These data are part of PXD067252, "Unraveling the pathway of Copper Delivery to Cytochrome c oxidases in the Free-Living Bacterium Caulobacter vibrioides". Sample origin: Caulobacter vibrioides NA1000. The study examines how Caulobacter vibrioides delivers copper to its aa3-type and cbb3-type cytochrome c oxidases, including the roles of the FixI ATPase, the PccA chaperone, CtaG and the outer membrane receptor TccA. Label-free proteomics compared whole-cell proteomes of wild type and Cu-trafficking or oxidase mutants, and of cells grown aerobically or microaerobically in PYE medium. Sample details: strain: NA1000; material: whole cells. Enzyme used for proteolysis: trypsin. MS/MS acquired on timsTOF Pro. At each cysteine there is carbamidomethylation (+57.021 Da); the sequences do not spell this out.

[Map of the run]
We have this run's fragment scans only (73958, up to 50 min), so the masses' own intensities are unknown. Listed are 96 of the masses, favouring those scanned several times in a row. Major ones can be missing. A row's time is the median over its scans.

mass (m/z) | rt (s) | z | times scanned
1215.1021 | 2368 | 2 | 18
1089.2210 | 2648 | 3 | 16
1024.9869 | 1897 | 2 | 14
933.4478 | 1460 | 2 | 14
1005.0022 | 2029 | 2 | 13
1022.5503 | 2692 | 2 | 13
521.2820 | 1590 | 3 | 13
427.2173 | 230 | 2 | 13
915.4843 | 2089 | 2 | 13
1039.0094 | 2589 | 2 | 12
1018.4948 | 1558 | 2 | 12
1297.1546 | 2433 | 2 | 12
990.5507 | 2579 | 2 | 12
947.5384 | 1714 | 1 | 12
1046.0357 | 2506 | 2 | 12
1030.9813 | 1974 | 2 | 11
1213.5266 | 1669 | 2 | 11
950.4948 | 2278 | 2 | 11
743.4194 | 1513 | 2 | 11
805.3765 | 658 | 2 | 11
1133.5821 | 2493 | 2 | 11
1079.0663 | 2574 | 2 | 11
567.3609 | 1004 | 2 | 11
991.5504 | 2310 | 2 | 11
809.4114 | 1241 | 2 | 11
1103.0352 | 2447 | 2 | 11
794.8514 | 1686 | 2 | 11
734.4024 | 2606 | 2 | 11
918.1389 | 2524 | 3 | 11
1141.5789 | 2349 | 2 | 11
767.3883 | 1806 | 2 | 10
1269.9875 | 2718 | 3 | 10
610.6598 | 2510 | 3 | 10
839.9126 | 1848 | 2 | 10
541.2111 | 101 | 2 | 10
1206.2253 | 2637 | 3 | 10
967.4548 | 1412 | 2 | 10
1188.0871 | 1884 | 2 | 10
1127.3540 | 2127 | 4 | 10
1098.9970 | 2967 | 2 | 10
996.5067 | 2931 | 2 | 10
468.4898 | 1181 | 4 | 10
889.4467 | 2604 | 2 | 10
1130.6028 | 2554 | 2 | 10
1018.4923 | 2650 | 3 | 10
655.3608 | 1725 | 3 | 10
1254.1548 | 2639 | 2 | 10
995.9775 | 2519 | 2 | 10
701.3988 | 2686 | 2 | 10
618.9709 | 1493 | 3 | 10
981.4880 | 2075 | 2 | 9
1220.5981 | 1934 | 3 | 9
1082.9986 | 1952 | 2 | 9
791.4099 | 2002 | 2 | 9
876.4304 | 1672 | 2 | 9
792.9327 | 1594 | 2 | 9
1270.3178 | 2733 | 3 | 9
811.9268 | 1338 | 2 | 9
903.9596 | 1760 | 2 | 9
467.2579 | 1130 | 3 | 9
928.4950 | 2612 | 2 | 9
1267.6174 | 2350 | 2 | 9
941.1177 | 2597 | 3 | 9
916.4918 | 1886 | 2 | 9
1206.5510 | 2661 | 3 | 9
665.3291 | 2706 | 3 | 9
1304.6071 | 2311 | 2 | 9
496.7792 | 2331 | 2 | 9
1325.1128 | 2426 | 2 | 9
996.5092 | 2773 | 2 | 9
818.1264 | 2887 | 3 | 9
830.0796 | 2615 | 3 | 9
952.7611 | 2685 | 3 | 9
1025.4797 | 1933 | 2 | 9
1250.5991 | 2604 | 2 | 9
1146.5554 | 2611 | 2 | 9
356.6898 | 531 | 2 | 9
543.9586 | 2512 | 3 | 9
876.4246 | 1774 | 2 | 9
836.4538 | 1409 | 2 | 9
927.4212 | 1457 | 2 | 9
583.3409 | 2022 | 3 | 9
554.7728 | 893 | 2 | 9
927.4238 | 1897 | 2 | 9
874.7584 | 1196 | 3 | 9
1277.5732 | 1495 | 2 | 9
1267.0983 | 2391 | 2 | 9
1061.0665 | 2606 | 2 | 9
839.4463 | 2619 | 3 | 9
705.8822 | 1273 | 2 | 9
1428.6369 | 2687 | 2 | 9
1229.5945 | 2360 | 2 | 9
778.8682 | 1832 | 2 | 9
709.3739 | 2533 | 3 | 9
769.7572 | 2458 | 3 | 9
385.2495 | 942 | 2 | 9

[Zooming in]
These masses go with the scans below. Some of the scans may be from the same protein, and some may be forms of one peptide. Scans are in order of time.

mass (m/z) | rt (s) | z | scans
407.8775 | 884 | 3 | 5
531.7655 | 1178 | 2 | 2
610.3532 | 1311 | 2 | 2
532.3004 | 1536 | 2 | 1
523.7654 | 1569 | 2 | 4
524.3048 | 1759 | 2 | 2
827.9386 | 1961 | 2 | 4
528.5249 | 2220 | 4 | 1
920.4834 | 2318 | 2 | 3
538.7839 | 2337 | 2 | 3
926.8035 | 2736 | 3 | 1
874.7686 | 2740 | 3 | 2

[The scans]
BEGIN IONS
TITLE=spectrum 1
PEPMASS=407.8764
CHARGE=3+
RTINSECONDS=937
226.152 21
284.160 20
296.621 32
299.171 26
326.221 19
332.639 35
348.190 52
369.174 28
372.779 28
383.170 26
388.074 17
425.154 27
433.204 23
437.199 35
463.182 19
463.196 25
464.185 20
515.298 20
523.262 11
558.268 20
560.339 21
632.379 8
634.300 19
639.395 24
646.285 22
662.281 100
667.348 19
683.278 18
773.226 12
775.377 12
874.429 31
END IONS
Matched peaks:
mz,ion
348.190,y4
560.339,y6 +IV
463.182,b4
662.281,b7 +AGA
775.377,b8 +I
874.429,b9 +V
Likeliest peptide: HMGHAGAIVSGGK
Confidence in the match: 0.90
Protein: Succinate--CoA ligase [ADP-forming] subunit alpha (sucD, A0A0H3C3C4)

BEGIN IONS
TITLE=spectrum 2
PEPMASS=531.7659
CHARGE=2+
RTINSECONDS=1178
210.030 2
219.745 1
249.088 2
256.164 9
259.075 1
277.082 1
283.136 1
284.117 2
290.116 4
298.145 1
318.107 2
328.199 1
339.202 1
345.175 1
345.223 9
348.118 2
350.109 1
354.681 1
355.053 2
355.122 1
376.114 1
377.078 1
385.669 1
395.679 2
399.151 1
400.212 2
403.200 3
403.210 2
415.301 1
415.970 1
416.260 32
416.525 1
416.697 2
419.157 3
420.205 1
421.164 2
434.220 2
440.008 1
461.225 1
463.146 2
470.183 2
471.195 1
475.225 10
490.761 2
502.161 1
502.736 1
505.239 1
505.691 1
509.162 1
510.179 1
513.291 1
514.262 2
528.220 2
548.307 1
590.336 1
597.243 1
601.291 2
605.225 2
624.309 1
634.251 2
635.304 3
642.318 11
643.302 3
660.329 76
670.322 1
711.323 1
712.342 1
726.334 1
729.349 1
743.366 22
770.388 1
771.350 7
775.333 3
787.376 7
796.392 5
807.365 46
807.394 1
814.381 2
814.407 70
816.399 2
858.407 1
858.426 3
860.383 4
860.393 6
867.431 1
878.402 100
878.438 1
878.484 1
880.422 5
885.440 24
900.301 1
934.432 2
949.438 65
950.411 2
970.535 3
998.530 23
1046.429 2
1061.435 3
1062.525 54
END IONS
Matched peaks:
mz,ion
345.223,y3 +GIR
416.260,y4 +A
660.329,y6 +ED
807.365,y7 +M[Oxidation]
878.402,y8 +A
949.438,y9 +A
475.225,y9++
256.164,b3 +IAA
403.200,b4 +M[Oxidation]
775.333,b8
328.199,y3-NH3
514.262,y5-NH3
642.318,y6-H2O
643.302,y6-NH3
743.366,y7-CH4SO
814.407,y8-CH4SO
860.393,y8-H2O
885.440,y9-CH4SO
339.202,b4-CH4SO
1062.525,prec
249.088,int(M[Oxidation]E-CO)
259.075,int(M[Oxidation]E-H2O)
277.082,int(M[Oxidation]E)
290.116,int(AAM[Oxidation])
419.157,int(AAM[Oxidation]E)
463.146,int(AM[Oxidation]ED)
Likeliest peptide: IAAM[Oxidation]EDAGIR
Confidence in the match: 0.99
Protein: Succinate--CoA ligase [ADP-forming] subunit alpha (sucD, A0A0H3C3C4)

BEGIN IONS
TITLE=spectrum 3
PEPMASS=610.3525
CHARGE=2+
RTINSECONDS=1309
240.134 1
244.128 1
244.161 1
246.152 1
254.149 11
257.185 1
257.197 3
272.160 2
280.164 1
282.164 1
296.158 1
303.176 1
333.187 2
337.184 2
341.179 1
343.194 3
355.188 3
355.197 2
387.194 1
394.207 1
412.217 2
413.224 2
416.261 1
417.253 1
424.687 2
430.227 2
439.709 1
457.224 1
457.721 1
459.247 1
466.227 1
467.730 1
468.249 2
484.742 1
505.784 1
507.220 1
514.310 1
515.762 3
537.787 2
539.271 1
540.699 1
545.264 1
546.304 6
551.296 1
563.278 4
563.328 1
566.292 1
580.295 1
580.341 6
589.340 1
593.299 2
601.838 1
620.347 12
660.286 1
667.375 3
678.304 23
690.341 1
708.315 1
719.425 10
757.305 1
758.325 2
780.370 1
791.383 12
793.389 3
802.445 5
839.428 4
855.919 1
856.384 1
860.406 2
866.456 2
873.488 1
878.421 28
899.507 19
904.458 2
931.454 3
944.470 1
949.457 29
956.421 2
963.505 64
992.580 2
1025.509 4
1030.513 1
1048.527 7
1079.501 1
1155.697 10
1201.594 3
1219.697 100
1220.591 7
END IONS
Matched peaks:
mz,ion
303.176,y3 +AGR
416.261,y4 +I
563.328,y5 +F
620.347,y6 +G
719.425,y7 +V
866.456,y8 +M[Oxidation]
963.505,y9 +P
546.304,y10++ +K
257.197,b2 +KK
537.787,y10-NH3++
394.207,b7-NH3++
899.507,b8-H2O
601.838,prec-NH3++
1219.697,prec
Likeliest peptide: KKPM[Oxidation]VGFIAGR
Confidence in the match: 0.99
Protein: Succinate--CoA ligase [ADP-forming] subunit alpha (sucD, A0A0H3C3C4)
Probably co-isolated: ATVASIDTESAR (2+), giving b3 272.160, y3 333.187, b4 343.194, b5 430.227, y5 563.278, y6 678.304, y7 791.383, y8 878.421, y9 949.457, y10 1048.527

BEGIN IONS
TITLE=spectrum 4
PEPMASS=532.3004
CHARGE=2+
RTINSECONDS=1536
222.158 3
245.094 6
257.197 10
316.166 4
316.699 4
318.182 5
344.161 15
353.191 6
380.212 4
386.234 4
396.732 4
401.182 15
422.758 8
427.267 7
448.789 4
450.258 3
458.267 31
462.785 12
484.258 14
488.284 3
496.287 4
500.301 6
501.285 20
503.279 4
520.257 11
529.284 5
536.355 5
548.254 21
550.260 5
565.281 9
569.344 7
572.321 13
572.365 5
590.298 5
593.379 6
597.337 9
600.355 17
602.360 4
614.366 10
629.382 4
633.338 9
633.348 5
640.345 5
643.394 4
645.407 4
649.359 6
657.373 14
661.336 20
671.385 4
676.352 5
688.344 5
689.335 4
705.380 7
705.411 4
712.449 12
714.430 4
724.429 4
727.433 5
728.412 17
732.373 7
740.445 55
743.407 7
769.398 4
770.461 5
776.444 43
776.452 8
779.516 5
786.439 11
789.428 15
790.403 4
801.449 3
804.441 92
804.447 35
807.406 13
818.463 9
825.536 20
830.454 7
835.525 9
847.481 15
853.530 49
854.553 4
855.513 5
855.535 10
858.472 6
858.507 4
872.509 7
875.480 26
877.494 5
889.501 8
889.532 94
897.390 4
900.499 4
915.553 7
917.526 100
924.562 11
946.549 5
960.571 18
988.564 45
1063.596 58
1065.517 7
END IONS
Matched peaks:
mz,ion
807.406,y8
257.197,b2 +KK
501.285,b4 +PM[Oxidation]
600.355,b5 +V
657.373,b6 +G
804.441,b7 +F
917.526,b8 +I
988.564,b9 +A
743.407,y8-CH4SO
484.258,b4-NH3
536.355,b5-CH4SO
593.379,b6-CH4SO
640.345,b6-NH3
740.445,b7-CH4SO
786.439,b7-H2O
853.530,b8-CH4SO
900.499,b8-NH3
450.258,b8-H2O++
924.562,b9-CH4SO
629.382,a6
776.444,a7
889.532,a8
960.571,a9
500.301,prec-CH4SO++
1063.596,prec
318.182,int(GFI)
344.161,int(PM[Oxidation]V)
401.182,int(PM[Oxidation]VG)
548.254,int(PM[Oxidation]VGF)
661.336,int(PM[Oxidation]VGFI)
Likeliest peptide: KKPM[Oxidation]VGFIAG
Confidence in the match: 0.98
Protein: Succinate--CoA ligase [ADP-forming] subunit alpha (sucD, A0A0H3C3C4)

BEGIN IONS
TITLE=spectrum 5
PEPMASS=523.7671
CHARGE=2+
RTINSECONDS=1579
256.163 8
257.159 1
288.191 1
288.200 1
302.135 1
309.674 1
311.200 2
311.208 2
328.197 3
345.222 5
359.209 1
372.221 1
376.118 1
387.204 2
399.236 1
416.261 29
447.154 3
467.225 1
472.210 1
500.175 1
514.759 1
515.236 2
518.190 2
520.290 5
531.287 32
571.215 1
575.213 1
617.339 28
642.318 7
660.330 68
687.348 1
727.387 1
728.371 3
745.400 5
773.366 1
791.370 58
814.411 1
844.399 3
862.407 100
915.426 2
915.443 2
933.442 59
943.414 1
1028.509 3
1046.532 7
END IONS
Compared with scan 2, this peptide measures about 16.00 Da lighter. The peaks in common include scan 2's b3, y3, y4 and y6. Moved by the same mass, divided by the ion's charge: that scan's b4 to 387.204, y7 to 791.370, y8 to 862.407, y9 to 933.442, y9++ to 467.225.
Matched peaks:
mz,ion
288.200,y2 +IR
345.222,y3 +G
416.261,y4 +A
531.287,y5 +D
660.330,y6 +E
791.370,y7 +M
862.407,y8 +A
933.442,y9 +A
467.225,y9++
256.163,b3 +IAA
387.204,b4 +M
328.197,y3-NH3
399.236,y4-NH3
642.318,y6-H2O
773.366,y7-H2O
844.399,y8-H2O
359.209,a4
514.759,prec-H2O++
1046.532,prec
376.118,int(MED)
447.154,int(AMED)
Likeliest peptide: IAAMEDAGIR
Confidence in the match: 0.99
Protein: Succinate--CoA ligase [ADP-forming] subunit alpha (sucD, A0A0H3C3C4)
Probably co-isolated: SDVQPPFTR (2+), giving b3 302.135, y4 520.290, y5 617.339, y6 745.400

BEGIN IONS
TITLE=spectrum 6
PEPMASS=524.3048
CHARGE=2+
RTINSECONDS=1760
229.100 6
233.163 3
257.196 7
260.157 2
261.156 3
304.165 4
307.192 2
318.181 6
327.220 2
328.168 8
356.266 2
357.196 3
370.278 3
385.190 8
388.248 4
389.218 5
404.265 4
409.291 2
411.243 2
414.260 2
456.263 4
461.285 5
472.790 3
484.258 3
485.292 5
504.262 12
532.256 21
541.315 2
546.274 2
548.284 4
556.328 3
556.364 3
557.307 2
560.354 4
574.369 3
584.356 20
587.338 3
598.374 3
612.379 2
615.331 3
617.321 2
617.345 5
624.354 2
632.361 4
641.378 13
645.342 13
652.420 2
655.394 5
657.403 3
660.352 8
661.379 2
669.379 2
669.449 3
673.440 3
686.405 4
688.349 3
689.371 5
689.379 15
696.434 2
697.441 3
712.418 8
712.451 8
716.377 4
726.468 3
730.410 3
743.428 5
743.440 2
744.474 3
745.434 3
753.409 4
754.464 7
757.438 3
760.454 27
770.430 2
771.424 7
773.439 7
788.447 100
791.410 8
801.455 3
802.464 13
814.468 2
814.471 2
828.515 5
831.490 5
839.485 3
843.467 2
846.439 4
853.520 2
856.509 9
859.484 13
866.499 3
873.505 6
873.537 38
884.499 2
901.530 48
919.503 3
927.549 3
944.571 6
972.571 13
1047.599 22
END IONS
Relative to scan 4, this peptide measures about 15.99 Da lighter. Shared peaks include that scan's b2. Shifted by that mass: that scan's b4 to 485.292, b5 to 584.356, b6 to 641.378, b7 to 788.447, b8 to 901.530.
Matched peaks:
mz,ion
260.157,y3 +IAG
791.410,y8
919.503,y9 +K
257.196,b2 +KK
485.292,b4 +PM
584.356,b5 +V
641.378,b6 +G
788.447,b7 +F
901.530,b8 +I
972.571,b9 +A
389.218,y4-H2O
624.354,b6-NH3
770.430,b7-H2O
771.424,b7-NH3
884.499,b8-NH3
556.364,a5
760.454,a7
873.537,a8
944.571,a9
1047.599,prec
304.165,int(VGF)
318.181,int(GFI)
328.168,int(PMV)
357.196,int(KPM)
385.190,int(PMVG)
456.263,int(KPMV)
532.256,int(PMVGF)
645.342,int(PMVGFI)
Likeliest peptide: KKPMVGFIAG
Confidence in the match: 0.99
Protein: Succinate--CoA ligase [ADP-forming] subunit alpha (sucD, A0A0H3C3C4)

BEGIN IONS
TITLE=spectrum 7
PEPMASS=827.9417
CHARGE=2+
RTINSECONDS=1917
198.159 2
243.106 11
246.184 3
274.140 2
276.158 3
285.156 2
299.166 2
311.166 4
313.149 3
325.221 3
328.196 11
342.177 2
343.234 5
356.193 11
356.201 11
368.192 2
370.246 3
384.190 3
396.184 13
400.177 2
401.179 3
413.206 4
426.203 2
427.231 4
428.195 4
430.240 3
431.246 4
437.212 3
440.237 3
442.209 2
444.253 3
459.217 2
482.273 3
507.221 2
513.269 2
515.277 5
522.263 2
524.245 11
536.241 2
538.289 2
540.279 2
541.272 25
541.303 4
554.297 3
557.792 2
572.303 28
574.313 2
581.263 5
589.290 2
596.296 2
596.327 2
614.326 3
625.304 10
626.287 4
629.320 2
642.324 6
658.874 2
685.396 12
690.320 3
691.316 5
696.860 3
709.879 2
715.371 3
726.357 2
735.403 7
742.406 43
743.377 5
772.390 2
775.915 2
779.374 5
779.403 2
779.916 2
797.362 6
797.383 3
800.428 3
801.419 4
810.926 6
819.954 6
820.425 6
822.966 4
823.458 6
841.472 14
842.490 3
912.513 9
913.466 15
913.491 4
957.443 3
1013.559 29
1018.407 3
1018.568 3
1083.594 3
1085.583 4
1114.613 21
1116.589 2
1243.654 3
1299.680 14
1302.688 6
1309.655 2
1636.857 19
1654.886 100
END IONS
Matched peaks:
mz,ion
246.184,y2 +VK
343.234,y3 +P
515.277,y5 +GD
572.303,y6 +G
685.396,y7 +I
742.406,y8 +G
841.472,y9 +V
912.513,y10 +A
1013.559,y11 +T
1114.613,y12 +T
1299.680,y14 +GQ
735.403,y16++ +GL
243.106,b3 +NAG
356.193,b4 +L
413.206,b5 +G
541.272,b6 +Q
642.324,b7 +T
743.377,b8 +T
913.466,b10 +AV
1083.594,b12 +GI
325.221,y3-H2O
554.297,y6-H2O
823.458,y9-H2O
396.184,b5-NH3
524.245,b6-NH3
625.304,b7-NH3
797.383,b9-NH3
328.196,a4
614.326,a7
715.371,a8
274.140,int(TTA)
285.156,int(GIGG)
Likeliest peptide: NAGLGQTTAVGIGGDPVK
Confidence in the match: 0.99
Protein: Succinate--CoA ligase [ADP-forming] subunit alpha (sucD, A0A0H3C3C4)

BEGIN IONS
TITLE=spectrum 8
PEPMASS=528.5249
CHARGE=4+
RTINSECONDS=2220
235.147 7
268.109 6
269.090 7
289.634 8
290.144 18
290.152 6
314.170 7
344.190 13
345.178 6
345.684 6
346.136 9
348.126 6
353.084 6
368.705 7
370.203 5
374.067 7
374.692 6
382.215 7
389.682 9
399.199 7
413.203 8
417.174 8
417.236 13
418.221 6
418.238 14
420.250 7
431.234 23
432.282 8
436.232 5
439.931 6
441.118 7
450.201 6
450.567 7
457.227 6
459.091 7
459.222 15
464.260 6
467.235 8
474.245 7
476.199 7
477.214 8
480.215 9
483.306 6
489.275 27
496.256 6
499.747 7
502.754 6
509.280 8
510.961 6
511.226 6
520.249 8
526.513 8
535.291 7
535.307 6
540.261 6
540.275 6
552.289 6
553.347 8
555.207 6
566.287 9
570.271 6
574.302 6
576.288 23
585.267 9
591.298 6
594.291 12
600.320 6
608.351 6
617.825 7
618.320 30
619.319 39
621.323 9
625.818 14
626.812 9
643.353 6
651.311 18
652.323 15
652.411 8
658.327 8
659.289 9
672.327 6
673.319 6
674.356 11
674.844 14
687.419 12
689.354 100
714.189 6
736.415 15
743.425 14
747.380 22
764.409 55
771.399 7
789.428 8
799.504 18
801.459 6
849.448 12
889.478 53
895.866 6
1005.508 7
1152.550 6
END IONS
Matched peaks:
mz,ion
290.144,y2 +DR
418.238,y3 +K
489.275,y4 +A
618.320,y5 +E
689.354,y6 +A
345.178,y6++
889.478,y8 +TV
502.754,y9++ +D
576.288,y10++ +F
625.818,y11++ +V
674.356,y12++ +P
594.291,b6
651.311,b7 +G
764.409,b8 +L
431.234,b9++ +P
747.380,b15++
600.320,y5-H2O
672.327,y6-NH3
771.399,y7-NH3
436.232,y8-H2O++
459.222,int(PVFD)
Likeliest peptide: GGQTHIGLPVFDTVAEAKDR
Confidence in the match: 0.99
Protein: Succinate--CoA ligase [ADP-forming] subunit alpha (sucD, A0A0H3C3C4)

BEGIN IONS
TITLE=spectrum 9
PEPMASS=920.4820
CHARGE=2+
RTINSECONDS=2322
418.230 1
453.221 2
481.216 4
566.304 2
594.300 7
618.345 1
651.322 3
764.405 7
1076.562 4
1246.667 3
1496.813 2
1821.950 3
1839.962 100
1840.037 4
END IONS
Compared with scan 8, this peptide measures about 271.12 Da lighter. Shared peaks include that scan's b6, b7 and b8. Shifted by that mass: that scan's y6 to 418.230 (y4 here), y8 to 618.345 (y6 here).
Matched peaks:
mz,ion
418.230,y4
618.345,y6 +TV
1076.562,y10
1246.667,y12 +GL
1496.813,y14 +HI
481.216,b5
594.300,b6 +I
651.322,b7 +G
764.405,b8 +L
453.221,a5
566.304,a6
1839.962,prec
Likeliest peptide: GGQTHIGLPVFDTVAEAK
Confidence in the match: 0.90
Protein: Succinate--CoA ligase [ADP-forming] subunit alpha (sucD, A0A0H3C3C4)

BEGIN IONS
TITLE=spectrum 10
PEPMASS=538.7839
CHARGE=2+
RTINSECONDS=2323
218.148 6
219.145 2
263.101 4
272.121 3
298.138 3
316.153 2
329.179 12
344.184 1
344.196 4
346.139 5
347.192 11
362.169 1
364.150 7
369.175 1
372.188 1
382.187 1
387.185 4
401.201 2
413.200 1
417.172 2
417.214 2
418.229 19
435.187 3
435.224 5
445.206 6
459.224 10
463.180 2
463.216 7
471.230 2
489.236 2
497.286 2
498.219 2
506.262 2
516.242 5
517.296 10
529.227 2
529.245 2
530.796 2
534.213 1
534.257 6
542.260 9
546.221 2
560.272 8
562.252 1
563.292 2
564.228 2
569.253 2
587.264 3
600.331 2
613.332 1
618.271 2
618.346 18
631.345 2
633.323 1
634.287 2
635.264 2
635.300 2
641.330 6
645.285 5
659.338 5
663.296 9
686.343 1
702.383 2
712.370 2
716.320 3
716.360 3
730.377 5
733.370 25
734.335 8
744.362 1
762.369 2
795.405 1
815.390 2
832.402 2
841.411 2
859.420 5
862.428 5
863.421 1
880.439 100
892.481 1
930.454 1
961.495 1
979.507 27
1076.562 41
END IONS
Matched peaks:
mz,ion
218.148,y2 +AK
347.192,y3 +E
418.229,y4 +A
517.296,y5 +V
618.346,y6 +T
733.370,y7 +D
880.439,y8 +F
979.507,y9 +V
344.196,b3 +PVF
459.224,b4 +D
560.272,b5 +T
659.338,b6 +V
730.377,b7 +A
859.420,b8 +E
930.454,b9 +A
329.179,y3-H2O
401.201,y4-NH3
600.331,y6-H2O
862.428,y8-H2O
961.495,y9-H2O
542.260,b5-H2O
641.330,b6-H2O
712.370,b7-H2O
841.411,b8-H2O
631.345,a6
702.383,a7
1076.562,prec
263.101,int(FD)
272.121,int(AEA)
346.139,int(FDT-H2O)
362.169,int(VFD)
364.150,int(FDT)
387.185,int(DTVA)
463.216,int(VFDT)
Likeliest peptide: PVFDTVAEAK
Confidence in the match: 0.99
Protein: Succinate--CoA ligase [ADP-forming] subunit alpha (sucD, A0A0H3C3C4)

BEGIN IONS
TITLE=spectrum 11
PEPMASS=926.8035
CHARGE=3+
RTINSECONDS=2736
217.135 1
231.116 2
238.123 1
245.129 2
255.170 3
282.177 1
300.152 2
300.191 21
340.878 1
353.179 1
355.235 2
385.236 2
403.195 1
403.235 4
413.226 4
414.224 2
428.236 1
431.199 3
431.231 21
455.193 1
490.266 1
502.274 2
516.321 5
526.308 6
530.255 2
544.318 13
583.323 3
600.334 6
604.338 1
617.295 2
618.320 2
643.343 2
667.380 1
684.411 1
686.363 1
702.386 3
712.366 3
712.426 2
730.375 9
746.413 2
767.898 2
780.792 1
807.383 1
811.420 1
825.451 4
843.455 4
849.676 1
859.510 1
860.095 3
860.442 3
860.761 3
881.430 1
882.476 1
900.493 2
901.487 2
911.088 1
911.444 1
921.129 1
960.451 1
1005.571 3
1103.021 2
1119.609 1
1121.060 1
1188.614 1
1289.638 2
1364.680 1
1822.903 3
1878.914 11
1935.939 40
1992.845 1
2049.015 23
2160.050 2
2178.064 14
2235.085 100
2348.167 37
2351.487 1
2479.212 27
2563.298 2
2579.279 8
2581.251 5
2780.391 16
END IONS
Matched peaks:
mz,ion
618.320,y5
746.413,y6 +K
767.898,y13++
911.444,y16++ +SAE
1878.914,y17 +G
1935.939,y18 +G
2049.015,y19 +I
2178.064,y20 +E
2235.085,y21 +G
2348.167,y22 +I
2479.212,y23 +M
1289.638,y24++ +V
860.095,y24+++
300.191,b3 +SIV
431.231,b4 +M
544.318,b5 +I
730.375,b7 +GE
843.455,b8 +I
900.493,b9 +G
2160.050,y20-H2O
282.177,b3-H2O
413.226,b4-H2O
526.308,b5-H2O
583.323,b6-H2O
712.366,b7-H2O
825.451,b8-H2O
882.476,b9-H2O
403.235,a4
516.321,a5
702.386,a7
921.129,prec-NH3+++
217.135,int(MI-CO)
231.116,int(VM)
245.129,int(MI)
Likeliest peptide: SIVMIGEIGGSAEEEAAQFLKDEAKR
Confidence in the match: 0.99
Protein: Succinate--CoA ligase [ADP-forming] subunit alpha (sucD, A0A0H3C3C4)

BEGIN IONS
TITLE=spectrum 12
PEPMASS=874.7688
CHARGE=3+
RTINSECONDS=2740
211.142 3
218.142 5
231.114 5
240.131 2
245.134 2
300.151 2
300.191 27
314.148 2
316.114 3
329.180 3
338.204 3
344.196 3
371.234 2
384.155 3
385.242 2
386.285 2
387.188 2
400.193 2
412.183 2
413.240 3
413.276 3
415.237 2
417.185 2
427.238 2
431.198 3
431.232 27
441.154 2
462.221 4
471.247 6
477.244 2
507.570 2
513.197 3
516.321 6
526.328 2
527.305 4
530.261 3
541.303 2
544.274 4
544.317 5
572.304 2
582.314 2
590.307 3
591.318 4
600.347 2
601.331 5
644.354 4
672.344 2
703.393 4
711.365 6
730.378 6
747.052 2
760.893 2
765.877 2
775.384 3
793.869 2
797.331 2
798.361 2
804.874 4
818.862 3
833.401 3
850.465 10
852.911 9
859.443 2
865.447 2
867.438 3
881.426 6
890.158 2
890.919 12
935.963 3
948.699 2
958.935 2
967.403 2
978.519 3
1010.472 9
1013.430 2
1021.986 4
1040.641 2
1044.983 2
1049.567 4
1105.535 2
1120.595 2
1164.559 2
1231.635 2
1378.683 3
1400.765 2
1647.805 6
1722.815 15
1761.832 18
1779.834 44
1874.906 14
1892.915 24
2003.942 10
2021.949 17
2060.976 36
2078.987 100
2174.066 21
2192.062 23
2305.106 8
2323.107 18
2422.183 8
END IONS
Compared with scan 11, the neutral mass is about 156.10 Da lighter. Recurring here: that scan's b3, b4, b5 and b7. Moved by the same mass, divided by the ion's charge: that scan's y5 to 462.221 (y4 here), y6 to 590.307 (y5 here), y16++ to 833.401 (y15++ here), y17 to 1722.815 (y16 here), y18 to 1779.834 (y17 here).
Matched peaks:
mz,ion
462.221,y4
590.307,y5 +K
703.393,y6 +L
850.465,y7 +F
978.519,y8 +Q
1049.567,y9 +A
1120.595,y10 +A
1378.683,y12 +EE
833.401,y15++ +SAE
1722.815,y16 +G
1779.834,y17 +G
1892.915,y18 +I
2021.949,y19 +E
2078.987,y20 +G
2192.062,y21 +I
2323.107,y22 +M
2422.183,y23 +V
300.191,b3 +SIV
431.232,b4 +M
544.317,b5 +I
601.331,b6 +G
730.378,b7 +E
329.180,y3-H2O
572.304,y5-H2O
1231.635,y11-H2O
852.911,y16-H2O++
1761.832,y17-H2O
881.426,y17-H2O++
1874.906,y18-H2O
2003.942,y19-H2O
2060.976,y20-H2O
2174.066,y21-H2O
2305.106,y22-H2O
516.321,a5
231.114,int(VM)
316.114,int(DEA)
344.196,int(IVM)
413.240,int(IGEI)
431.198,int(MIGE)
Likeliest peptide: SIVMIGEIGGSAEEEAAQFLKDEAK
Confidence in the match: 0.99
Protein: Succinate--CoA ligase [ADP-forming] subunit alpha (sucD, A0A0H3C3C4)

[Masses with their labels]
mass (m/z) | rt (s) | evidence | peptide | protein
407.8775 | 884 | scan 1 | HMGHAGAIVSGGK | sucD
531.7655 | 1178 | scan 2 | IAAM[Oxidation]EDAGIR | sucD
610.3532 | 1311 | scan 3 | KKPM[Oxidation]VGFIAGR | sucD
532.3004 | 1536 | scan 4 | KKPM[Oxidation]VGFIAG | sucD
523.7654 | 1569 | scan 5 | IAAMEDAGIR | sucD
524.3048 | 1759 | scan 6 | KKPMVGFIAG | sucD
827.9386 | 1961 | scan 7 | NAGLGQTTAVGIGGDPVK | sucD
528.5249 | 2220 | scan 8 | GGQTHIGLPVFDTVAEAKDR | sucD
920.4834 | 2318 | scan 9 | GGQTHIGLPVFDTVAEAK | sucD
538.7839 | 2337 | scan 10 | PVFDTVAEAK | sucD
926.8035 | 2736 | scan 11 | SIVMIGEIGGSAEEEAAQFLKDEAKR | sucD
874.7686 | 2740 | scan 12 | SIVMIGEIGGSAEEEAAQFLKDEAK | sucD

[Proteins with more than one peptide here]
- Scans 1, 2, 3, 4, 5, 6, 7, 8, 9, 10, 11 and 12: 10 peptides of Succinate--CoA ligase [ADP-forming] subunit alpha (sucD, A0A0H3C3C4). These scans cover residues 44-63, 167-184, 203-228, 231-241, 248-260 and 267-276 of its 294 residues.